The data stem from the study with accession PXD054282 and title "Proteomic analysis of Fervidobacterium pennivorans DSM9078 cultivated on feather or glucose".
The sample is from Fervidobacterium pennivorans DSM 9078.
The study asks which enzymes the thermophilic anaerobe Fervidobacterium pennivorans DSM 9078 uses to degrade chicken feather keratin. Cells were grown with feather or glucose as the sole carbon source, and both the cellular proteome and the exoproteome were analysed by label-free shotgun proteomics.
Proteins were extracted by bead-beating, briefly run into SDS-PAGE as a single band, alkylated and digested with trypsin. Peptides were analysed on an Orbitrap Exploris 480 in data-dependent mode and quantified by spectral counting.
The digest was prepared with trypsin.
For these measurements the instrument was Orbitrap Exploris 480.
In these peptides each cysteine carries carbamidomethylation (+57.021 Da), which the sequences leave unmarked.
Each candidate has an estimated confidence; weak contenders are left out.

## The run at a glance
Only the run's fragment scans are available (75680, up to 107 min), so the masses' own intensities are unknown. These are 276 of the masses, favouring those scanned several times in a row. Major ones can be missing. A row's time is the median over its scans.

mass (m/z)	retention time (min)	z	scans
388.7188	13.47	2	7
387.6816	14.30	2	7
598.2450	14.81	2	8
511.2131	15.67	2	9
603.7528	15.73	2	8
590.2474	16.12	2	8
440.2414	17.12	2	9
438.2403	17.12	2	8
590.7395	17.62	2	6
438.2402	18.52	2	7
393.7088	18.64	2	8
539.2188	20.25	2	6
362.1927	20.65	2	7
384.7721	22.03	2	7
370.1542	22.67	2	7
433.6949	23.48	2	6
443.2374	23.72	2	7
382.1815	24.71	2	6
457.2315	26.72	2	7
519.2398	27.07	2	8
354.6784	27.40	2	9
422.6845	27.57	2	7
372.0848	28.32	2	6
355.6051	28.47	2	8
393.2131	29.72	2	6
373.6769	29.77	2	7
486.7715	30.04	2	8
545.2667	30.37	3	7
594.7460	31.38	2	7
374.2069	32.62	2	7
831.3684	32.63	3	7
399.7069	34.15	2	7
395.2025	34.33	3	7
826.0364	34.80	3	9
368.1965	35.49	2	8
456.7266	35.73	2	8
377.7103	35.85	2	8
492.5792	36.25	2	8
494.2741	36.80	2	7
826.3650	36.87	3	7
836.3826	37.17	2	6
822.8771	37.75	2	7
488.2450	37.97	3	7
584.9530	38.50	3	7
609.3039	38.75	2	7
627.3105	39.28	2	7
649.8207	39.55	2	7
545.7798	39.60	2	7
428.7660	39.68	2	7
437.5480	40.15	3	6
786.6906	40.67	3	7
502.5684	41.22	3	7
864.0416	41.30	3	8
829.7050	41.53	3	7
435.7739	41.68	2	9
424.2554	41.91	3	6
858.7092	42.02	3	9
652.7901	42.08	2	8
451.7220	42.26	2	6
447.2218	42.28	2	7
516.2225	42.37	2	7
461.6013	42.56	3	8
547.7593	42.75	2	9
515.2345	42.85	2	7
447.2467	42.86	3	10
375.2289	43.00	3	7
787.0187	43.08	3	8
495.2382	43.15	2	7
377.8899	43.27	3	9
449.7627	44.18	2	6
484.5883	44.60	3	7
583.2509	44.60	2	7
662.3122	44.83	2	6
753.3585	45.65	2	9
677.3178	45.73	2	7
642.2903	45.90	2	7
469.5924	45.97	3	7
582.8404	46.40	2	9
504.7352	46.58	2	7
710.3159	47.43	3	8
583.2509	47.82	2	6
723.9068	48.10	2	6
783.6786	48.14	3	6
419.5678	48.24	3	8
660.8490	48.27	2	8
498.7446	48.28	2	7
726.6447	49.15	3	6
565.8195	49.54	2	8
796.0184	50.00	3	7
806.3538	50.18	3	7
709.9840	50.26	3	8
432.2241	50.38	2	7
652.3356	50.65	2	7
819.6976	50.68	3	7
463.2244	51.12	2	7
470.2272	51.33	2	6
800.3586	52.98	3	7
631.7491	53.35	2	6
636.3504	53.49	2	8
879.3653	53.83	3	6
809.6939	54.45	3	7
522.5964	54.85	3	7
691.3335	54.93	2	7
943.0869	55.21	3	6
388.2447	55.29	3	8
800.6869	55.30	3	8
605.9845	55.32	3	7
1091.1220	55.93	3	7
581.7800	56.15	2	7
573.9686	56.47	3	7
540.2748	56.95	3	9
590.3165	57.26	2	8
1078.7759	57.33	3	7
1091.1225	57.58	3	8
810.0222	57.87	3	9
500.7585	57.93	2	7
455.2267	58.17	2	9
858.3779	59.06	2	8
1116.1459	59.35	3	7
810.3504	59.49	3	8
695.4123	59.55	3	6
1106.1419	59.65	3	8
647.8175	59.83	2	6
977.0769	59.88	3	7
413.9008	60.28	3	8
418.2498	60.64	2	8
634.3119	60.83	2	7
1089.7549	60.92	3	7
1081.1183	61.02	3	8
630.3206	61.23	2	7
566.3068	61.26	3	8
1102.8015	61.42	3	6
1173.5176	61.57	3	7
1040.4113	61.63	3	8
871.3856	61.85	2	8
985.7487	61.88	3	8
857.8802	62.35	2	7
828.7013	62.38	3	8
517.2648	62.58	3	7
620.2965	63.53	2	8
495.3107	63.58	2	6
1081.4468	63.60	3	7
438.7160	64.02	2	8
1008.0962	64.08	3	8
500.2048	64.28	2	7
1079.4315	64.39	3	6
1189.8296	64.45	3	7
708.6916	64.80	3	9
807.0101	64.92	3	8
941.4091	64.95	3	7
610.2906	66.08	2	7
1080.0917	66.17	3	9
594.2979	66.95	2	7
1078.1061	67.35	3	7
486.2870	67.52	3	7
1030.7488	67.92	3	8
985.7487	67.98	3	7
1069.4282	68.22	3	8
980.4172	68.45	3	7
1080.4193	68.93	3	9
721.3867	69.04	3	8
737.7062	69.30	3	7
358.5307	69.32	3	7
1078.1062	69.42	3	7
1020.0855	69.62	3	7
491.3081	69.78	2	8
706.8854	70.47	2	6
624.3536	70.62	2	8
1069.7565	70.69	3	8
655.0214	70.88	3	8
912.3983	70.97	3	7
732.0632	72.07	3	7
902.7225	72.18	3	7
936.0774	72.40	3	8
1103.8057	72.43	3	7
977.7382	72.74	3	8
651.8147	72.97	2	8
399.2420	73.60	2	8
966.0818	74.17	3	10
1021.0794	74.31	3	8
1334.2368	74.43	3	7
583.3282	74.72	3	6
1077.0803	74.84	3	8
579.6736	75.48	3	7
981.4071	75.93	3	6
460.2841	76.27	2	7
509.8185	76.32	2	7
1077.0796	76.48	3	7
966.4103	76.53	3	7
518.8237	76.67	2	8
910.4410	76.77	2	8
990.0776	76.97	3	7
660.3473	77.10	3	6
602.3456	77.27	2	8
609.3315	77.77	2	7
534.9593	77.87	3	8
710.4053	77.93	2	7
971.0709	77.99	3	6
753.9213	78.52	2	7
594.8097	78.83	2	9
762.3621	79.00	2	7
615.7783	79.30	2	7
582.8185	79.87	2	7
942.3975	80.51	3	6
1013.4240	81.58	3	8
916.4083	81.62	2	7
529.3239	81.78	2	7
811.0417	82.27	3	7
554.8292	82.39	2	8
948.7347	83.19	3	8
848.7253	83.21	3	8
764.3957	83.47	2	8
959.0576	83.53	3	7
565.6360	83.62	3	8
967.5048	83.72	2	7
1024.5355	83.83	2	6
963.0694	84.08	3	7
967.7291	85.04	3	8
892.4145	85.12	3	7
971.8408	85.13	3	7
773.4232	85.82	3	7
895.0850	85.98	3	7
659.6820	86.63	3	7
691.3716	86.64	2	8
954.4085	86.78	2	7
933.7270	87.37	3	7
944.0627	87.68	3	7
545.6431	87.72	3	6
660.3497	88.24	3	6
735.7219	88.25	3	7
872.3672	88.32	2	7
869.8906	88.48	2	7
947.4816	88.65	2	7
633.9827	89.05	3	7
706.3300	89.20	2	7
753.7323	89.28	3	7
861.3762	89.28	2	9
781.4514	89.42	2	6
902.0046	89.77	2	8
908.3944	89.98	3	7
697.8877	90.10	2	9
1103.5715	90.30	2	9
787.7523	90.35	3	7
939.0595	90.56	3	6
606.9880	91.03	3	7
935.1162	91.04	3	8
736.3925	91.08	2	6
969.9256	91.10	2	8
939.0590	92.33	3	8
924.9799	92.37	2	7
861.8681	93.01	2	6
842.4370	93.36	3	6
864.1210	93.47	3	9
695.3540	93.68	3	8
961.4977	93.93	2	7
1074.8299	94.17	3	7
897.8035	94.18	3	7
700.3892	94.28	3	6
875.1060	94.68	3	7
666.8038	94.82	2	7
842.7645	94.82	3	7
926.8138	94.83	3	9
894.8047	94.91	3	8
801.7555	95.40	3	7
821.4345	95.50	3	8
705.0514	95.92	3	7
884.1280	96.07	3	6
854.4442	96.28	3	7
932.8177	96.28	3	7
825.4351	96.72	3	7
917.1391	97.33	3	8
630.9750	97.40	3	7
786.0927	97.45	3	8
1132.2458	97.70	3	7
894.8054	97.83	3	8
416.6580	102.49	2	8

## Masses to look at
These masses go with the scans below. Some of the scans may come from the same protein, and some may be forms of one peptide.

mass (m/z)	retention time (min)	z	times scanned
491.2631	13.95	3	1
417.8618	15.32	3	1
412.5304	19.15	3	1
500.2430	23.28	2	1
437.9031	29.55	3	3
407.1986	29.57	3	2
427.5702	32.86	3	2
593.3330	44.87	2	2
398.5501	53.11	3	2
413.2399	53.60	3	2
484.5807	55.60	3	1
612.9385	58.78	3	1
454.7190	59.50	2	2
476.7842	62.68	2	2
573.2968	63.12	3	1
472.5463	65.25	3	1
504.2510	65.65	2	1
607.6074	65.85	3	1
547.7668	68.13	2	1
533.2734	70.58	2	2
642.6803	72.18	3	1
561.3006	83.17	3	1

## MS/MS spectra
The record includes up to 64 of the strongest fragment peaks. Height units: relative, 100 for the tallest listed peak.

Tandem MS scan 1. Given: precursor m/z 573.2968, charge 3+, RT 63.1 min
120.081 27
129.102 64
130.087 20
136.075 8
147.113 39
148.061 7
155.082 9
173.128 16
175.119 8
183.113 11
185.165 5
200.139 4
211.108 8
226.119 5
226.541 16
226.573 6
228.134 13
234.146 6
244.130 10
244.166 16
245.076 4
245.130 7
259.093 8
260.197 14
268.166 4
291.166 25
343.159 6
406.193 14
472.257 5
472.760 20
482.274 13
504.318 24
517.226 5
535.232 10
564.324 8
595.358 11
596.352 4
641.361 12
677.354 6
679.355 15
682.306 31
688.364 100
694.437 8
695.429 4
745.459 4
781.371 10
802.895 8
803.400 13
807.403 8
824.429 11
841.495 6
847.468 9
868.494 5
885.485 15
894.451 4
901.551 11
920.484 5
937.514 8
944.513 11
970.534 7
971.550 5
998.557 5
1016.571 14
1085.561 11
Peak labels: 120.08 [immonium F], 129.10 [y1-18], 130.09 [y1-17], 147.11 [y1], 200.14 [a2], 211.11 [b2-17], 228.13 [b2], 234.15 [y2], 245.08 [internal ED], 291.17 [y3], 343.16 [b3], 406.19 [y4], 482.27 [internal PRVE], 517.23 [y5-18], 535.23 [y5], 595.36 [internal PRVEL], 679.36 [y12-18^2+], 682.31 [y6], 688.36 [y12^2+], 781.37 [y7], 802.90 [y14^2+], 803.40 [y14^2+ iso1], 807.40 [b7-17], 824.43 [b7], 894.45 [y8], 920.48 [b8-17], 937.51 [b8]
Hits:
1. LNDPRVELVFEDGSK (confidence 99%)
Protein: Polyamine aminopropyltransferase (speE, H9UE58)

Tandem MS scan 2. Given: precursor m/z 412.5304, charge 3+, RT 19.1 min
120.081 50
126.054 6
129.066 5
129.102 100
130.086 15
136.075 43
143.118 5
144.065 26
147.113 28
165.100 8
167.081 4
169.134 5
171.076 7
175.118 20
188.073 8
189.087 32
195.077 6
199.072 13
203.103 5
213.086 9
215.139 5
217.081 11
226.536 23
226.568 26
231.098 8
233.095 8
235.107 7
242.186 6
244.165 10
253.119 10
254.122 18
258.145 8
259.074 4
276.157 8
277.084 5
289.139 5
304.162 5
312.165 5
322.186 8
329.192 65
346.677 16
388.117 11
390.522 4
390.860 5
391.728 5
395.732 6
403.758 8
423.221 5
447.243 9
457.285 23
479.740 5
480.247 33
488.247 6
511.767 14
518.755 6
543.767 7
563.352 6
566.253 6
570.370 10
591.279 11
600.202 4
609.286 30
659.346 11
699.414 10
Peak labels: 165.10 [y3^2+], 175.12 [y1], 213.09 [b2-64], 259.07 [b2-18], 277.08 [b2], 312.17 [y3-17], 329.19 [y3], 388.12 [b3-18], 457.29 [y4], 480.25 [y8^2+], 570.37 [y5], 699.41 [y6]
Hits:
1. M(ox)EEMELKPGR (confidence 95%)
2. MEEM(ox)ELKPGR (confidence 5%)
These differ only in where the modification sits.
Protein: Polyamine aminopropyltransferase (speE, H9UE58)

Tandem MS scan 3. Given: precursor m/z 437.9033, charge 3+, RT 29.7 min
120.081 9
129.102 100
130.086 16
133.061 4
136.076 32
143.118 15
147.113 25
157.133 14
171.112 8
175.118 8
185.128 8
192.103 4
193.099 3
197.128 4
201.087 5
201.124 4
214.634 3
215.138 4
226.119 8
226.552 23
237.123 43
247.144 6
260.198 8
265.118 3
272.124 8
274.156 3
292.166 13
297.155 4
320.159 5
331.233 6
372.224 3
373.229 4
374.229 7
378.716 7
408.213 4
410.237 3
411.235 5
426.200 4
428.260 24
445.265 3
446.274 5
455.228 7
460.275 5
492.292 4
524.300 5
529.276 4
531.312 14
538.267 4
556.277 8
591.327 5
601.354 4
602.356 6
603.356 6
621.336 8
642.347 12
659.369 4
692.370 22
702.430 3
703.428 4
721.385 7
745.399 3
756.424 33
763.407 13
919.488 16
Peak labels: 129.10 [y1-18], 130.09 [y1-17], 136.08 [immonium Y], 147.11 [y1], 237.12 [a2], 260.20 [y2], 265.12 [b2], 272.12 [internal AEA], 297.16 [internal PQA], 331.23 [y3], 378.72 [y7^2+], 426.20 [internal PQAE], 455.23 [internal YKY], 460.28 [y4], 524.30 [y9^2+], 531.31 [y5], 538.27 [b4-18], 556.28 [b4], 642.35 [y6-17], 659.37 [y6], 756.42 [y7], 919.49 [y8]
Hits:
1. TYKYPQAEALK (confidence 99%)
Protein: Transglutaminase-like enzyme, predicted cysteine protease (Ferpe_2004, H9UEV9)

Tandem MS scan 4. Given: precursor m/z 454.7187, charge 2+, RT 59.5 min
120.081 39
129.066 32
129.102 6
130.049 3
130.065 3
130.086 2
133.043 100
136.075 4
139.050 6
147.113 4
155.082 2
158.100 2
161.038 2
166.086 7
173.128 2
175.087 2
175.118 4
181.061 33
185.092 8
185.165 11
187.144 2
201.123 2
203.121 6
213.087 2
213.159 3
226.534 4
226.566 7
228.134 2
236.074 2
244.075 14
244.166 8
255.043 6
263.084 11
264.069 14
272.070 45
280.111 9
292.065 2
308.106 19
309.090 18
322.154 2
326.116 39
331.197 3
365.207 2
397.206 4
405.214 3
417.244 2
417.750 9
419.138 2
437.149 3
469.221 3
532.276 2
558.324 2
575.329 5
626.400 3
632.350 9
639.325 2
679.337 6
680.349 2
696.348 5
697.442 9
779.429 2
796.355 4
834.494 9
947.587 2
Peak labels: 120.08 [immonium F], 175.12 [y1], 185.09 [a2], 213.09 [b2], 322.15 [y2], 365.21 [y7-64^2+], 397.21 [y7^2+], 469.22 [y3], 575.33 [y5-64], 632.35 [y6-64], 639.33 [y5], 696.35 [y6]
Hits:
1. DPGGLFM(ox)R (confidence 90%)
Protein: Polyamine aminopropyltransferase (speE, H9UE58)

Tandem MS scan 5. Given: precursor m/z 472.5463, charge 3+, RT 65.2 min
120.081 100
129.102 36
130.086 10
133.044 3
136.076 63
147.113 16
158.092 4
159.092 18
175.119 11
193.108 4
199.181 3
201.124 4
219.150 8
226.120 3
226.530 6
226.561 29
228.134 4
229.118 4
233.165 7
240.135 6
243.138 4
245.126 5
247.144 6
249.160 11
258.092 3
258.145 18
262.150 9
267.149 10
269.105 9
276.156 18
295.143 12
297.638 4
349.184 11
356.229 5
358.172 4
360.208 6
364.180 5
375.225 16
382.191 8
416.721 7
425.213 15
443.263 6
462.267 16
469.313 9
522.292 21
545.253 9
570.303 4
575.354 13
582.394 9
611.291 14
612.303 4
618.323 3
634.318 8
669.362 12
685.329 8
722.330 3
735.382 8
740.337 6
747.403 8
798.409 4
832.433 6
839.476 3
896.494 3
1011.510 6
Peak labels: 136.08 [immonium Y], 158.09 [y1-17], 159.09 [immonium W], 175.12 [y1], 245.13 [y2-17], 262.15 [y2], 269.11 [b2], 297.64 [y4-17^2+], 364.18 [b3-18], 382.19 [b3], 425.21 [y3], 545.25 [b4], 611.29 [y4], 722.33 [y5-18], 740.34 [y5]
Hits:
1. HMLYMEWYSR (confidence 99%)
Protein: Polyamine aminopropyltransferase (speE, H9UE58)
Likely co-fragmented peptide: YLKDGGLFFVEK (3+), giving 147.11 [y1], 276.16 [y2], 375.23 [y3], 522.29 [y4], 634.32 [b6], 669.36 [y5], 747.40 [b7], 1011.51 [y9]

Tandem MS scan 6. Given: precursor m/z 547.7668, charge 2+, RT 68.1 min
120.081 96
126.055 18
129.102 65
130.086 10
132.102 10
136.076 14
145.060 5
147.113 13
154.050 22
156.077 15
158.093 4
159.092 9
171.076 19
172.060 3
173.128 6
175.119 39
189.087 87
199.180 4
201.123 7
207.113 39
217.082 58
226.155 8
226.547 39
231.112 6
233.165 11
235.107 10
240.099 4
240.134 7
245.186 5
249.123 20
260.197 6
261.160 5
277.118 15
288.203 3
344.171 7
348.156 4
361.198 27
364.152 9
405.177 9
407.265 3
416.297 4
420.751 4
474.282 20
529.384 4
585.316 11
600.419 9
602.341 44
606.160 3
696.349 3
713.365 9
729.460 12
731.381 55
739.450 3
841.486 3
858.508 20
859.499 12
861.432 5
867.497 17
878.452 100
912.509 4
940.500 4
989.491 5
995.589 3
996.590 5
Peak labels: 120.08 [immonium F], 158.09 [y1-17], 159.09 [immonium W], 175.12 [y1], 189.09 [a2], 217.08 [b2], 249.12 [internal EF-28], 277.12 [internal EF], 344.17 [y2-17], 361.20 [y2], 364.15 [b3], 405.18 [internal FEQ], 474.28 [y3], 585.32 [y4-17], 602.34 [y4], 731.38 [y5], 861.43 [y6-17], 878.45 [y6], 989.49 [y7-18]
Hits:
1. SEFEQLWR (confidence 99%)
Protein: Transglutaminase-like enzyme, predicted cysteine protease (Ferpe_2004, H9UEV9)

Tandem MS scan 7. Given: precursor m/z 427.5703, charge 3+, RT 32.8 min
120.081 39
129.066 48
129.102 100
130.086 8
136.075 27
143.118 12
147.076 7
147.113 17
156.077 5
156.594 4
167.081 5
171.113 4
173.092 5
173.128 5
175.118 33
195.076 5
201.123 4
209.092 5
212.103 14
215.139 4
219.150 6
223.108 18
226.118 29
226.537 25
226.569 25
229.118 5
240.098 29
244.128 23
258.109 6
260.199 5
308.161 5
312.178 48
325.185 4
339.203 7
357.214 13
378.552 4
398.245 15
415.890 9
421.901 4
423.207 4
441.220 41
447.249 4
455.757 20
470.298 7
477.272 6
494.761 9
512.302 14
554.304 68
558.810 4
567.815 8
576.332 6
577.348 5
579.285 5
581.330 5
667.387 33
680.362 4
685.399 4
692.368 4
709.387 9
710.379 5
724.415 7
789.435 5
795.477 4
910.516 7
Peak labels: 156.59 [y2^2+], 175.12 [y1], 240.10 [b2-18], 258.11 [b2], 312.18 [y2], 357.21 [internal IDK], 398.25 [y6^2+], 421.90 [precursor-17^3+], 423.21 [y3-18], 441.22 [y3], 447.25 [y7-17^2+], 455.76 [y7^2+], 470.30 [internal IDKI], 512.30 [y8^2+], 554.30 [y4], 567.82 [y9-17^2+], 576.33 [y9^2+], 667.39 [y5], 709.39 [b6-18], 710.38 [b6-17], 795.48 [y6], 910.52 [y7]
Hits:
1. EQIDKILEHR (confidence 99%)
Protein: Transglutaminase-like enzyme, predicted cysteine protease (Ferpe_2004, H9UEV9)

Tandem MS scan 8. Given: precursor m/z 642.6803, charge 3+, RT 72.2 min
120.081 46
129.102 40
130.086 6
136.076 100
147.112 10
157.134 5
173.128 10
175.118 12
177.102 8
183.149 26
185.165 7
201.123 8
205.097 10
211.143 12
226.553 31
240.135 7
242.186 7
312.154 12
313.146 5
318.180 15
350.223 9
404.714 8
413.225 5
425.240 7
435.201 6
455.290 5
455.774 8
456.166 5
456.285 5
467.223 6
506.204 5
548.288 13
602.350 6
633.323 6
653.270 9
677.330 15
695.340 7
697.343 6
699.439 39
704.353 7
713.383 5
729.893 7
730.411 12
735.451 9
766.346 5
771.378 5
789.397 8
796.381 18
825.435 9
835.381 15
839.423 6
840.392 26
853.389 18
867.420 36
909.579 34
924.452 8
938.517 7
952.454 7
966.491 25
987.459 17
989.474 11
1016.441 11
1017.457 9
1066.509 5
Peak labels: 120.08 [immonium F], 129.10 [y1-18], 130.09 [y1-17], 136.08 [immonium Y], 147.11 [y1], 312.15 [internal PDV], 350.22 [y6^2+], 425.24 [internal LPDV], 455.29 [y8^2+], 506.20 [b4], 653.27 [b5], 699.44 [y6], 766.35 [b6], 835.38 [b7-18], 853.39 [b7], 909.58 [y8], 952.45 [b8-64], 1016.44 [b8]
Hits:
1. SRM(ox)DFLSYPLPDVLKK selected as M+1 (confidence 85%)
Protein: Transglutaminase-like enzyme, predicted cysteine protease (Ferpe_2004, H9UEV9)

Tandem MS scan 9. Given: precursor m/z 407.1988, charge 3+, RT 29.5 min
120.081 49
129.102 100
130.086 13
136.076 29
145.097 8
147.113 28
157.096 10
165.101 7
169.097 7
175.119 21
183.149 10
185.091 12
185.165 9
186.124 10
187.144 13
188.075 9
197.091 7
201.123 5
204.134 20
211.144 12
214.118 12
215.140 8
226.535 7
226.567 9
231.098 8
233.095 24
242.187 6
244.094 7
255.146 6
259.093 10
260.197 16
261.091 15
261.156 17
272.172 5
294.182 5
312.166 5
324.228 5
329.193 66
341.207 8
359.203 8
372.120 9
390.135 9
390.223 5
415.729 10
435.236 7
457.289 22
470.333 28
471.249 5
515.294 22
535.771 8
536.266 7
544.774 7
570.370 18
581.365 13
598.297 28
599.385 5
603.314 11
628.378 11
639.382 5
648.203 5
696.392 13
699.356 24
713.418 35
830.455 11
Relative to scan 2, the neutral mass is about 15.99 Da lighter. The peaks in common include scan 2's y1, y3, y3^2+, y4 and y5. Moved by the same mass: scan 2's b2 to 261.09.
Peak labels: 165.10 [y3^2+], 175.12 [y1], 233.10 [a2], 261.09 [b2], 312.17 [y3-17], 329.19 [y3], 341.21 [y6-18^2+], 372.12 [b3-18], 390.14 [b3], 415.73 [y7^2+], 457.29 [y4], 471.25 [y8-18^2+], 535.77 [y9-18^2+], 536.27 [y9-17^2+], 544.77 [y9^2+], 570.37 [y5], 830.46 [y7]
Hits:
1. MEEMELKPGR (confidence 99%)
Protein: Polyamine aminopropyltransferase (speE, H9UE58)

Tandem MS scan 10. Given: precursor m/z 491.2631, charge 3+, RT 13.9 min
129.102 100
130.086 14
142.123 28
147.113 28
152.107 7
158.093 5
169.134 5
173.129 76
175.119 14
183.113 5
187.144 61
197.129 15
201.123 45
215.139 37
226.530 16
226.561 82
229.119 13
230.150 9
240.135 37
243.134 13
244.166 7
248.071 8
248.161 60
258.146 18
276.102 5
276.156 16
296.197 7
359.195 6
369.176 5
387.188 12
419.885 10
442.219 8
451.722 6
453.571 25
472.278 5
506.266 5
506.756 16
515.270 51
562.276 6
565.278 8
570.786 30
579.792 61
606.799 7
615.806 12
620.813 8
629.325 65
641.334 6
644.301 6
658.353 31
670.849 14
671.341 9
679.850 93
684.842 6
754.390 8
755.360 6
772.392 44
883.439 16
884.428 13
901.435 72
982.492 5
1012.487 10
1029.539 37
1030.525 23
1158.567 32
Peak labels: 129.10 [y1-18], 130.09 [y1-17], 147.11 [y1], 173.13 [internal TV-28], 183.11 [internal TV-18], 187.14 [a2], 197.13 [b2-18], 201.12 [internal TV], 215.14 [b2], 229.12 [internal VE], 258.15 [y2-18], 276.16 [y2], 296.20 [b3-18], 387.19 [y3-18], 419.89 [y10^3+], 442.22 [y7-18^2+], 453.57 [y11^3+], 506.27 [y8-18^2+], 506.76 [y8-17^2+], 515.27 [y8^2+], 570.79 [y9-18^2+], 579.79 [y9^2+], 620.81 [y10-17^2+], 629.33 [y10^2+], 658.35 [y5], 670.85 [y11-18^2+], 671.34 [y11-17^2+], 679.85 [y11^2+], 754.39 [y6-18], 772.39 [y6], 901.44 [y7], 1029.54 [y8], 1158.57 [y9]
Hits:
1. ITVEKENPREEK (confidence 99%)
Protein: Transglutaminase-like enzyme, predicted cysteine protease (Ferpe_2004, H9UEV9)

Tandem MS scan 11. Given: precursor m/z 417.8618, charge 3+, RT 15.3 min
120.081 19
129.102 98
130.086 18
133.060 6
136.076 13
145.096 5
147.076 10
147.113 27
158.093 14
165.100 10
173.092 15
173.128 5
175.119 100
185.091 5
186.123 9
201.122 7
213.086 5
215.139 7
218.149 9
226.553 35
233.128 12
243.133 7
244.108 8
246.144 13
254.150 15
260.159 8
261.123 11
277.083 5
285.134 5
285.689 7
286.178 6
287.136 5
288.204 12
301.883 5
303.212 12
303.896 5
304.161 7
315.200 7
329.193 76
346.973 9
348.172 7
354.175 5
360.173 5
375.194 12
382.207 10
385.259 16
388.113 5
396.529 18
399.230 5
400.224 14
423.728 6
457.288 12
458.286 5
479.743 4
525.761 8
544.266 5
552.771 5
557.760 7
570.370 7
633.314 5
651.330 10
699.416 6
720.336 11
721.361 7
Relative to scan 2, the neutral mass is about 15.99 Da heavier. Recurring here: scan 2's b2, y1, y3, y3^2+, y4, y5 and y6.
Peak labels: 158.09 [y1-17], 165.10 [y3^2+], 175.12 [y1], 213.09 [b2-64], 277.08 [b2], 285.69 [y5^2+], 329.19 [y3], 388.11 [b3-18], 396.53 [precursor-64^3+], 423.73 [y7^2+], 457.29 [y4], 552.77 [y9^2+], 570.37 [y5], 699.42 [y6]
Hits:
1. M(ox)EEM(ox)ELKPGR (confidence 99%)
Protein: Polyamine aminopropyltransferase (speE, H9UE58)

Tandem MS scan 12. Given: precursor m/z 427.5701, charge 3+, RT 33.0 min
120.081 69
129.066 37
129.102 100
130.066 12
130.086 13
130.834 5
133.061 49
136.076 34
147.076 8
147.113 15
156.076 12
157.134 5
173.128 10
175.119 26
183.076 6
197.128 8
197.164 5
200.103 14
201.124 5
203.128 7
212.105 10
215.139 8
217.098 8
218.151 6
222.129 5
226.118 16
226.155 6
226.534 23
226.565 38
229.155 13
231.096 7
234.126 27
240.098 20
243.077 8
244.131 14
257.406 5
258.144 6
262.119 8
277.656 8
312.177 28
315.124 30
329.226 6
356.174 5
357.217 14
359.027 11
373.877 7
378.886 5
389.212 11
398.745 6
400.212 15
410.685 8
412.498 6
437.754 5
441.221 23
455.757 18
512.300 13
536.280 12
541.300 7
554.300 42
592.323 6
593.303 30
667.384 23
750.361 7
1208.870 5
The same precursor as scan 7 and at about the same time. Shared peaks include that scan's y1, y2, y3, y4, y5, y7^2+ and y8^2+.
Peak labels: 175.12 [y1], 212.11 [y3-18^2+], 240.10 [b2-18], 277.66 [y4^2+], 312.18 [y2], 441.22 [y3], 455.76 [y7^2+], 512.30 [y8^2+], 554.30 [y4], 667.38 [y5]
Hits:
1. EQIDKILEHR (confidence 99%)
Protein: Transglutaminase-like enzyme, predicted cysteine protease (Ferpe_2004, H9UEV9)

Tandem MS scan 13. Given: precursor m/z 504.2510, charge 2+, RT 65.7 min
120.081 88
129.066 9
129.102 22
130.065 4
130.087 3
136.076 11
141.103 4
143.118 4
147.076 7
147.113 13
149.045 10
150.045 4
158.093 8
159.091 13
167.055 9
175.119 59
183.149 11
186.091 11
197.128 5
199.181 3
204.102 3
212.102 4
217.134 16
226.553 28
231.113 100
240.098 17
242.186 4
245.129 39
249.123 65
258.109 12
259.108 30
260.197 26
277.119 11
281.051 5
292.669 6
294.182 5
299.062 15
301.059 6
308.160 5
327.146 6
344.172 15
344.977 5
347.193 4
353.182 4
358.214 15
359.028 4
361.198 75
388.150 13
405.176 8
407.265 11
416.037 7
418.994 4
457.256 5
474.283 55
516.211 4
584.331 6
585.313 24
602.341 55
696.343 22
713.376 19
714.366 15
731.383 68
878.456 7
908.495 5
Against scan 6, this peptide measures about 87.03 Da lighter. The peaks in common include that scan's y1, y2, y3, y4, y5 and y6. Moved by the same mass: that scan's b3 to 277.12 (b2 here).
Peak labels: 120.08 [immonium F], 158.09 [y1-17], 159.09 [immonium W], 175.12 [y1], 240.10 [internal EQ-18], 249.12 [a2], 258.11 [internal EQ], 259.11 [b2-18], 277.12 [b2], 344.17 [y2-17], 361.20 [y2], 388.15 [b3-18], 405.18 [internal FEQ], 457.26 [y3-17], 474.28 [y3], 516.21 [b4-18], 584.33 [y4-18], 585.31 [y4-17], 602.34 [y4], 713.38 [y5-18], 731.38 [y5], 878.46 [y6]
Hits:
1. EFEQLWR (confidence 99%)
Protein: Transglutaminase-like enzyme, predicted cysteine protease (Ferpe_2004, H9UEV9)

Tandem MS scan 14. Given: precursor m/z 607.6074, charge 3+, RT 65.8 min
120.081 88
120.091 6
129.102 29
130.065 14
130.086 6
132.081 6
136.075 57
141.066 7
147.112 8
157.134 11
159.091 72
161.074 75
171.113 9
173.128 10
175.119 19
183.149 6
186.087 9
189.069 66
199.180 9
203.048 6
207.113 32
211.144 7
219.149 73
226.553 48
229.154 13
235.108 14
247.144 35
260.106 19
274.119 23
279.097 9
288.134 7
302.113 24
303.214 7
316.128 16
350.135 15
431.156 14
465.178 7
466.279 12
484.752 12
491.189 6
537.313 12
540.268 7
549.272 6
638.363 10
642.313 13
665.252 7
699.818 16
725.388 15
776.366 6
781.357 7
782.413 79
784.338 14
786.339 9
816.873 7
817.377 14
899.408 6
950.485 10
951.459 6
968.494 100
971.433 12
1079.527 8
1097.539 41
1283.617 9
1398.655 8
Peak labels: 136.08 [immonium Y], 159.09 [immonium W], 161.07 [a2], 175.12 [y1], 189.07 [b2], 207.11 [internal AY-28], 235.11 [internal AY], 260.11 [b3], 274.12 [internal DW-28], 279.10 [internal YD], 288.13 [internal WE-28], 302.11 [internal DW], 303.21 [y2], 316.13 [internal WE], 350.14 [internal AYD], 431.16 [internal DWE], 465.18 [internal YDW], 466.28 [y3], 484.75 [y8^2+], 537.31 [y4], 540.27 [y9-18^2+], 549.27 [y9^2+], 638.36 [y5], 642.31 [y10^2+], 699.82 [y11^2+], 725.39 [y6], 781.36 [y12^2+], 782.41 [y7], 816.87 [y13^2+], 950.49 [y8-18], 951.46 [y8-17], 968.49 [y8], 1079.53 [y9-18], 1097.54 [y9], 1283.62 [y10], 1398.66 [y11]
Hits:
1. GMAYDWEWGSTAYKR (confidence 99%)
Protein: Polyamine aminopropyltransferase (speE, H9UE58)

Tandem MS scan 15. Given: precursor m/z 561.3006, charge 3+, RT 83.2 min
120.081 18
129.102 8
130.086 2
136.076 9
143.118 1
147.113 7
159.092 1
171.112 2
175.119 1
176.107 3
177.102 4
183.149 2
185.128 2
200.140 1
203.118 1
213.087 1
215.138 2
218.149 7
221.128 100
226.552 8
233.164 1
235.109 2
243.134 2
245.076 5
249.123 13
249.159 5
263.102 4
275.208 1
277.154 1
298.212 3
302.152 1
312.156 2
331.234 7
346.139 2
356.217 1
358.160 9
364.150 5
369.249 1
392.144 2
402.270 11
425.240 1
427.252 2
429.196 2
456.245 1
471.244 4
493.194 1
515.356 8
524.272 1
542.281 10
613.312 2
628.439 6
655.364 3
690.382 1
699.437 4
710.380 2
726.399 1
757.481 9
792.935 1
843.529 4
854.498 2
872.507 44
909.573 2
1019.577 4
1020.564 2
Peak labels: 120.08 [immonium F], 129.10 [y1-18], 130.09 [y1-17], 136.08 [immonium Y], 147.11 [y1], 275.21 [y2], 346.14 [b3-64], 699.44 [y6], 909.57 [y8]
Hits:
1. M(ox)DFLSYPLPDVLKK (confidence 90%)
Protein: Transglutaminase-like enzyme, predicted cysteine protease (Ferpe_2004, H9UEV9)
Likely co-fragmented peptide: TFDELIALAK (2+), giving 218.15 [y2], 249.12 [b2], 331.23 [y3], 364.15 [b3], 402.27 [y4], 493.19 [b4], 515.36 [y5], 628.44 [y6], 757.48 [y7], 872.51 [y8], 1019.58 [y9]

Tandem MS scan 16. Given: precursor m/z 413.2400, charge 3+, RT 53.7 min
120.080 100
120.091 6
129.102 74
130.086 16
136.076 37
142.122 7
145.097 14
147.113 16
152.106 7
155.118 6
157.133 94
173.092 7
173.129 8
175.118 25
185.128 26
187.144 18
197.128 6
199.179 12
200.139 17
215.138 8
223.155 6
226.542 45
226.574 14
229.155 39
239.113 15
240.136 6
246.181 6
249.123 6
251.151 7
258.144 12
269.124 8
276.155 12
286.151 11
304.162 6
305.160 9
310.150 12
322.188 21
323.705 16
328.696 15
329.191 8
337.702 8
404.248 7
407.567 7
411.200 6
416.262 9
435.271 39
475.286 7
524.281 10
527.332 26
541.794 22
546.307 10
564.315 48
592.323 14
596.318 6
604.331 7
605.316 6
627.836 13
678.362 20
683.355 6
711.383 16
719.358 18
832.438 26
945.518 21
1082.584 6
Peak labels: 120.08 [immonium F], 175.12 [y1], 269.12 [b2-17], 286.15 [b2], 305.16 [y2-17], 322.19 [y2], 328.70 [b5-18^2+], 329.19 [b5-17^2+], 337.70 [b5^2+], 407.57 [precursor-17^3+], 435.27 [y3], 527.33 [b4], 546.31 [y4-18], 564.32 [y4], 711.38 [y5]
Hits:
1. ERLKFELFR (confidence 99%)
Protein: Transglutaminase-like enzyme, predicted cysteine protease (Ferpe_2004, H9UEV9)

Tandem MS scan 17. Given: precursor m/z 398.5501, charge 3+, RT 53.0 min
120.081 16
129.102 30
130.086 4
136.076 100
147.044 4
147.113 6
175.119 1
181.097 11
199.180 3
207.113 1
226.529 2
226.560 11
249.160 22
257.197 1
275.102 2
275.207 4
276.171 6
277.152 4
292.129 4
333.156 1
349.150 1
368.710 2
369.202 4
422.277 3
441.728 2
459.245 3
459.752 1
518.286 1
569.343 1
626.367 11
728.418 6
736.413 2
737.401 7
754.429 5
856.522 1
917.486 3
Peak labels: 120.08 [immonium F], 129.10 [y1-18], 130.09 [y1-17], 136.08 [immonium Y], 147.11 [y1], 249.16 [a2], 257.20 [y2-18], 275.21 [y2], 276.17 [internal FK], 277.15 [b2], 292.13 [internal YQ], 333.16 [internal QGF], 349.15 [internal YQG], 369.20 [y6-17^2+], 422.28 [y3], 459.25 [y7^2+], 569.34 [y4], 626.37 [y5], 737.40 [y6-17], 754.43 [y6], 917.49 [y7]
Hits:
1. YIYQGFFKK (confidence 99%)
Protein: Transglutaminase-like enzyme, predicted cysteine protease (Ferpe_2004, H9UEV9)

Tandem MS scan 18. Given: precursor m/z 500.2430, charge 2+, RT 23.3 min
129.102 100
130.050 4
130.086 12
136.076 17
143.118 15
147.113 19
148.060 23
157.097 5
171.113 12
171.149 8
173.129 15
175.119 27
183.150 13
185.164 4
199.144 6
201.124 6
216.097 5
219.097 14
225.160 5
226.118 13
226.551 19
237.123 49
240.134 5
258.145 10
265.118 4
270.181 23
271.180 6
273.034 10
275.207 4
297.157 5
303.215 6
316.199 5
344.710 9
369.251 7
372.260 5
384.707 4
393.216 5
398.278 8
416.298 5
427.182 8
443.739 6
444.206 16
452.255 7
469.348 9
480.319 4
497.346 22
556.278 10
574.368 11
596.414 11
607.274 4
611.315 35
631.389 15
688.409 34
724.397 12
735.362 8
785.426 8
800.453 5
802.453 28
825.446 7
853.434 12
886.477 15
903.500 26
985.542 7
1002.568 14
Compared with scan 3, this peptide measures about 312.22 Da lighter. Recurring here: scan 3's b2 and b4. Moved by the same mass: scan 3's y4 to 148.06 (y1 here), y5 to 219.10 (y2 here), y7 to 444.21 (y4 here), y8 to 607.27 (y5 here).
Peak labels: 130.05 [y1-18], 136.08 [immonium Y], 148.06 [y1], 219.10 [y2], 237.12 [a2], 265.12 [b2], 393.22 [b3], 427.18 [y4-17], 444.21 [y4], 556.28 [b4], 607.27 [y5], 735.36 [y6]
Hits:
1. TYKYPQAE (confidence 65%)
Protein: Transglutaminase-like enzyme, predicted cysteine protease (Ferpe_2004, H9UEV9), if the peptide is right

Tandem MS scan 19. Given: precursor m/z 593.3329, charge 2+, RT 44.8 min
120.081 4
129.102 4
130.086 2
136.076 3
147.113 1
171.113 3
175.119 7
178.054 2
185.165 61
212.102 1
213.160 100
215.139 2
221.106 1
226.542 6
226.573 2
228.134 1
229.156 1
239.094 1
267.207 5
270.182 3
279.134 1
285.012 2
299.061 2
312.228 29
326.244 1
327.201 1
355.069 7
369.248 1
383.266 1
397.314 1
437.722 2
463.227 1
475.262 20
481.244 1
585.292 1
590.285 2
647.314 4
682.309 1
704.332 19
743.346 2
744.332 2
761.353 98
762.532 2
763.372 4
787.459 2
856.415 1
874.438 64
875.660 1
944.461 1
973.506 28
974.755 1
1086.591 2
Peak labels: 171.11 [internal IG], 175.12 [y1], 185.17 [a2], 213.16 [b2], 228.13 [internal IGG], 270.18 [internal VIG], 312.23 [b3], 326.24 [internal LVI], 327.20 [internal VIGG], 383.27 [internal LVIG], 437.72 [y10^2+], 475.26 [y5], 590.29 [y6], 647.31 [y7], 704.33 [y8], 743.35 [y9-18], 744.33 [y9-17], 761.35 [y9], 874.44 [y10], 973.51 [y11], 1086.59 [y12]
Hits:
1. VLVIGGGDGGSVR (confidence 99%)
Protein: Polyamine aminopropyltransferase (speE, H9UE58)

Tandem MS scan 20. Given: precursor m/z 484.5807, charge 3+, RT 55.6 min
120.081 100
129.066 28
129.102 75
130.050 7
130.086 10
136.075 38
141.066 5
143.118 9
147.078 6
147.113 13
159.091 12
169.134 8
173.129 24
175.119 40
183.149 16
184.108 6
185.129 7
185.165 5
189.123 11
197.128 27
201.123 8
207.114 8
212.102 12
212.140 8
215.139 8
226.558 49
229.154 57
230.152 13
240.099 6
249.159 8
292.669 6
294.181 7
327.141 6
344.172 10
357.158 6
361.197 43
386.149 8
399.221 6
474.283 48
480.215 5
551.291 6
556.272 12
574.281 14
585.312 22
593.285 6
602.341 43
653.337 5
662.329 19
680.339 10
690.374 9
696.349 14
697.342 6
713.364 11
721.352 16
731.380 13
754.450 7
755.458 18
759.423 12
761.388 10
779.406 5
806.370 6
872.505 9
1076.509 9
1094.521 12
Relative to scan 6, the neutral mass is about 357.20 Da heavier. Recurring here: that scan's y1, y2, y3, y4 and y5. Shifted by that mass: scan 6's b2 to 574.28 (b6 here), b3 to 721.35 (b7 here).
Peak labels: 120.08 [immonium F], 129.07 [b2], 159.09 [immonium W], 175.12 [y1], 212.10 [b3-18], 344.17 [y2-17], 361.20 [y2], 474.28 [y3], 556.27 [b6-18], 574.28 [b6], 585.31 [y4-17], 602.34 [y4], 653.34 [y10-18^2+], 662.33 [y10^2+], 713.36 [y5-18], 721.35 [b7], 731.38 [y5], 1076.51 [y8-18], 1094.52 [y8]
Hits:
1. GATKSEFEQLWR (confidence 99%)
Protein: Transglutaminase-like enzyme, predicted cysteine protease (Ferpe_2004, H9UEV9)

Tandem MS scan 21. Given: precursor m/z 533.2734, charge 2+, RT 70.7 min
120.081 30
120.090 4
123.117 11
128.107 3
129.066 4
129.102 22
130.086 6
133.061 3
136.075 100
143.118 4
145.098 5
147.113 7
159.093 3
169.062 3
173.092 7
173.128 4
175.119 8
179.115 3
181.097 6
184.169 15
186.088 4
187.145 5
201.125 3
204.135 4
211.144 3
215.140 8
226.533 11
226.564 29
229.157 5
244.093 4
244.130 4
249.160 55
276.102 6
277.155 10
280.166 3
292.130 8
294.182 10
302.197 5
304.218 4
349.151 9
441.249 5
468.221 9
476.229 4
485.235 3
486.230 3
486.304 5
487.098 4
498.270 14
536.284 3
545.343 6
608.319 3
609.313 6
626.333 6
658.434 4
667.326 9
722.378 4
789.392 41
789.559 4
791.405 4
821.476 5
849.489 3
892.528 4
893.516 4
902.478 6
Compared with scan 17, this peptide measures about 128.10 Da lighter. Recurring here: scan 17's b2 and y1. Moved by the same mass: scan 17's y3 to 294.18 (y2 here), y4 to 441.25 (y3 here), y5 to 498.27 (y4 here), y6 to 626.33 (y5 here), y7 to 789.39 (y6 here).
Peak labels: 120.08 [immonium F], 129.10 [y1-18], 130.09 [y1-17], 136.08 [immonium Y], 147.11 [y1], 186.09 [internal QG], 249.16 [a2], 277.16 [b2], 292.13 [internal YQ], 294.18 [y2], 349.15 [internal YQG], 441.25 [y3], 498.27 [y4], 626.33 [y5], 789.39 [y6], 902.48 [y7]
Hits:
1. YIYQGFFK (confidence 99%)
Protein: Transglutaminase-like enzyme, predicted cysteine protease (Ferpe_2004, H9UEV9)

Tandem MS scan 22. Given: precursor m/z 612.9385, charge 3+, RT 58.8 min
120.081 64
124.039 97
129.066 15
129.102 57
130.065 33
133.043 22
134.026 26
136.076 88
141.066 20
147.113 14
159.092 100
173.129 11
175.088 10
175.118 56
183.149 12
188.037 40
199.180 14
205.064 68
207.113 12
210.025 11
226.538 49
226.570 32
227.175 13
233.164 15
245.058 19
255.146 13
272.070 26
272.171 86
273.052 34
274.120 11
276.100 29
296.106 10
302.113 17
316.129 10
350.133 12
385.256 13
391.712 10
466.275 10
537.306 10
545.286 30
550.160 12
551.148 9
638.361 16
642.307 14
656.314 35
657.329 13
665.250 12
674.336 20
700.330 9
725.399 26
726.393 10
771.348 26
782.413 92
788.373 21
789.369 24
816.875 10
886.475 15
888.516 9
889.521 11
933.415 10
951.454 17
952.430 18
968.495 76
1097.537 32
Relative to scan 14, this peptide measures about 15.99 Da heavier. The peaks in common include scan 14's y4, y5, y6, y7, y8, y9, y10^2+ and y13^2+. Moved by the same mass: that scan's b2 to 205.06, b3 to 276.10.
Peak labels: 136.08 [immonium Y], 141.07 [b2-64], 159.09 [immonium W], 175.12 [y1], 205.06 [b2], 276.10 [b3], 350.13 [internal AYD], 391.71 [y7^2+], 466.28 [y3], 537.31 [y4], 638.36 [y5], 642.31 [y10^2+], 725.40 [y6], 782.41 [y7], 816.88 [y13^2+], 968.50 [y8], 1097.54 [y9]
Hits:
1. GM(ox)AYDWEWGSTAYKR (confidence 99%)
Protein: Polyamine aminopropyltransferase (speE, H9UE58)

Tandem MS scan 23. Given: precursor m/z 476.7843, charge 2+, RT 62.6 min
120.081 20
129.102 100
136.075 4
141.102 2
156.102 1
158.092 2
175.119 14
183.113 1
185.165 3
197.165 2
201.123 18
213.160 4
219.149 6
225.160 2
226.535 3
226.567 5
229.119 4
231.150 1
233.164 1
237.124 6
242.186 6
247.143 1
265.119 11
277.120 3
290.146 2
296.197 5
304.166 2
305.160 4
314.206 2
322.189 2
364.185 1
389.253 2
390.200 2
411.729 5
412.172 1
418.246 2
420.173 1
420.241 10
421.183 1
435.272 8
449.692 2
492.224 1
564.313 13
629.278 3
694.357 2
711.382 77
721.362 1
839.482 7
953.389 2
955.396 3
Relative to scan 16, the neutral mass is about 285.14 Da lighter. Shared peaks include scan 16's y1, y2, y3, y4 and y5. Shifted by that mass: that scan's b4 to 242.19 (b2 here).
Peak labels: 120.08 [immonium F], 158.09 [y1-17], 175.12 [y1], 225.16 [b2-17], 242.19 [b2], 277.12 [internal FE], 305.16 [y2-17], 322.19 [y2], 389.25 [b3], 390.20 [internal FEL], 411.73 [y6-17^2+], 418.25 [y3-17], 420.24 [y6^2+], 435.27 [y3], 564.31 [y4], 694.36 [y5-17], 711.38 [y5], 839.48 [y6]
Hits:
1. LKFELFR (confidence 99%)
Protein: Transglutaminase-like enzyme, predicted cysteine protease (Ferpe_2004, H9UEV9)

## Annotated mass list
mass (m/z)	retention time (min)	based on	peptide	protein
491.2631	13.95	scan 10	ITVEKENPREEK	Transglutaminase-like enzyme, predicted cysteine protease (H9UEV9)
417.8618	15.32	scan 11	M(ox)EEM(ox)ELKPGR	speE
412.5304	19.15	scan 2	M(ox)EEMELKPGR (site uncertain)	speE
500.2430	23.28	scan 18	TYKYPQAE (uncertain)	Transglutaminase-like enzyme, predicted cysteine protease (H9UEV9), if the peptide is right
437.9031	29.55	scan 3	TYKYPQAEALK	Transglutaminase-like enzyme, predicted cysteine protease (H9UEV9)
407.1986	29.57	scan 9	MEEMELKPGR	speE
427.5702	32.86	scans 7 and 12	EQIDKILEHR	Transglutaminase-like enzyme, predicted cysteine protease (H9UEV9)
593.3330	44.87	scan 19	VLVIGGGDGGSVR	speE
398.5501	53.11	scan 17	YIYQGFFKK	Transglutaminase-like enzyme, predicted cysteine protease (H9UEV9)
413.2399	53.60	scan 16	ERLKFELFR	Transglutaminase-like enzyme, predicted cysteine protease (H9UEV9)
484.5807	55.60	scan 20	GATKSEFEQLWR	Transglutaminase-like enzyme, predicted cysteine protease (H9UEV9)
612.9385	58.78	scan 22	GM(ox)AYDWEWGSTAYKR	speE
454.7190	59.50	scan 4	DPGGLFM(ox)R	speE
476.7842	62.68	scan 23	LKFELFR	Transglutaminase-like enzyme, predicted cysteine protease (H9UEV9)
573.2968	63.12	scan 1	LNDPRVELVFEDGSK	speE
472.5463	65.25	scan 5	HMLYMEWYSR	speE
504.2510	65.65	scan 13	EFEQLWR	Transglutaminase-like enzyme, predicted cysteine protease (H9UEV9)
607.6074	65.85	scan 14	GMAYDWEWGSTAYKR	speE
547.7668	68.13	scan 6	SEFEQLWR	Transglutaminase-like enzyme, predicted cysteine protease (H9UEV9)
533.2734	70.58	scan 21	YIYQGFFK	Transglutaminase-like enzyme, predicted cysteine protease (H9UEV9)
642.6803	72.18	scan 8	SRM(ox)DFLSYPLPDVLKK selected as M+1	Transglutaminase-like enzyme, predicted cysteine protease (H9UEV9)
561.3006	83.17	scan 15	M(ox)DFLSYPLPDVLKK	Transglutaminase-like enzyme, predicted cysteine protease (H9UEV9)

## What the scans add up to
- Scans 1, 2, 4, 5, 9, 11, 14, 19 and 22: 6 peptides of Polyamine aminopropyltransferase (speE, H9UE58). These scans cover residues 1-28, 89-101, 136-150 and 202-216 of its 292 residues.
- Scans 3, 6, 7, 8, 10, 12, 13, 15, 16, 17, 20, 21 and 23: 12 peptides of Transglutaminase-like enzyme, predicted cysteine protease (Ferpe_2004, H9UEV9). These scans cover residues 2-26, 29-38, 45-53, 60-70, 78-89 and 158-169 of its 449 residues. Scan 18 may belong here too.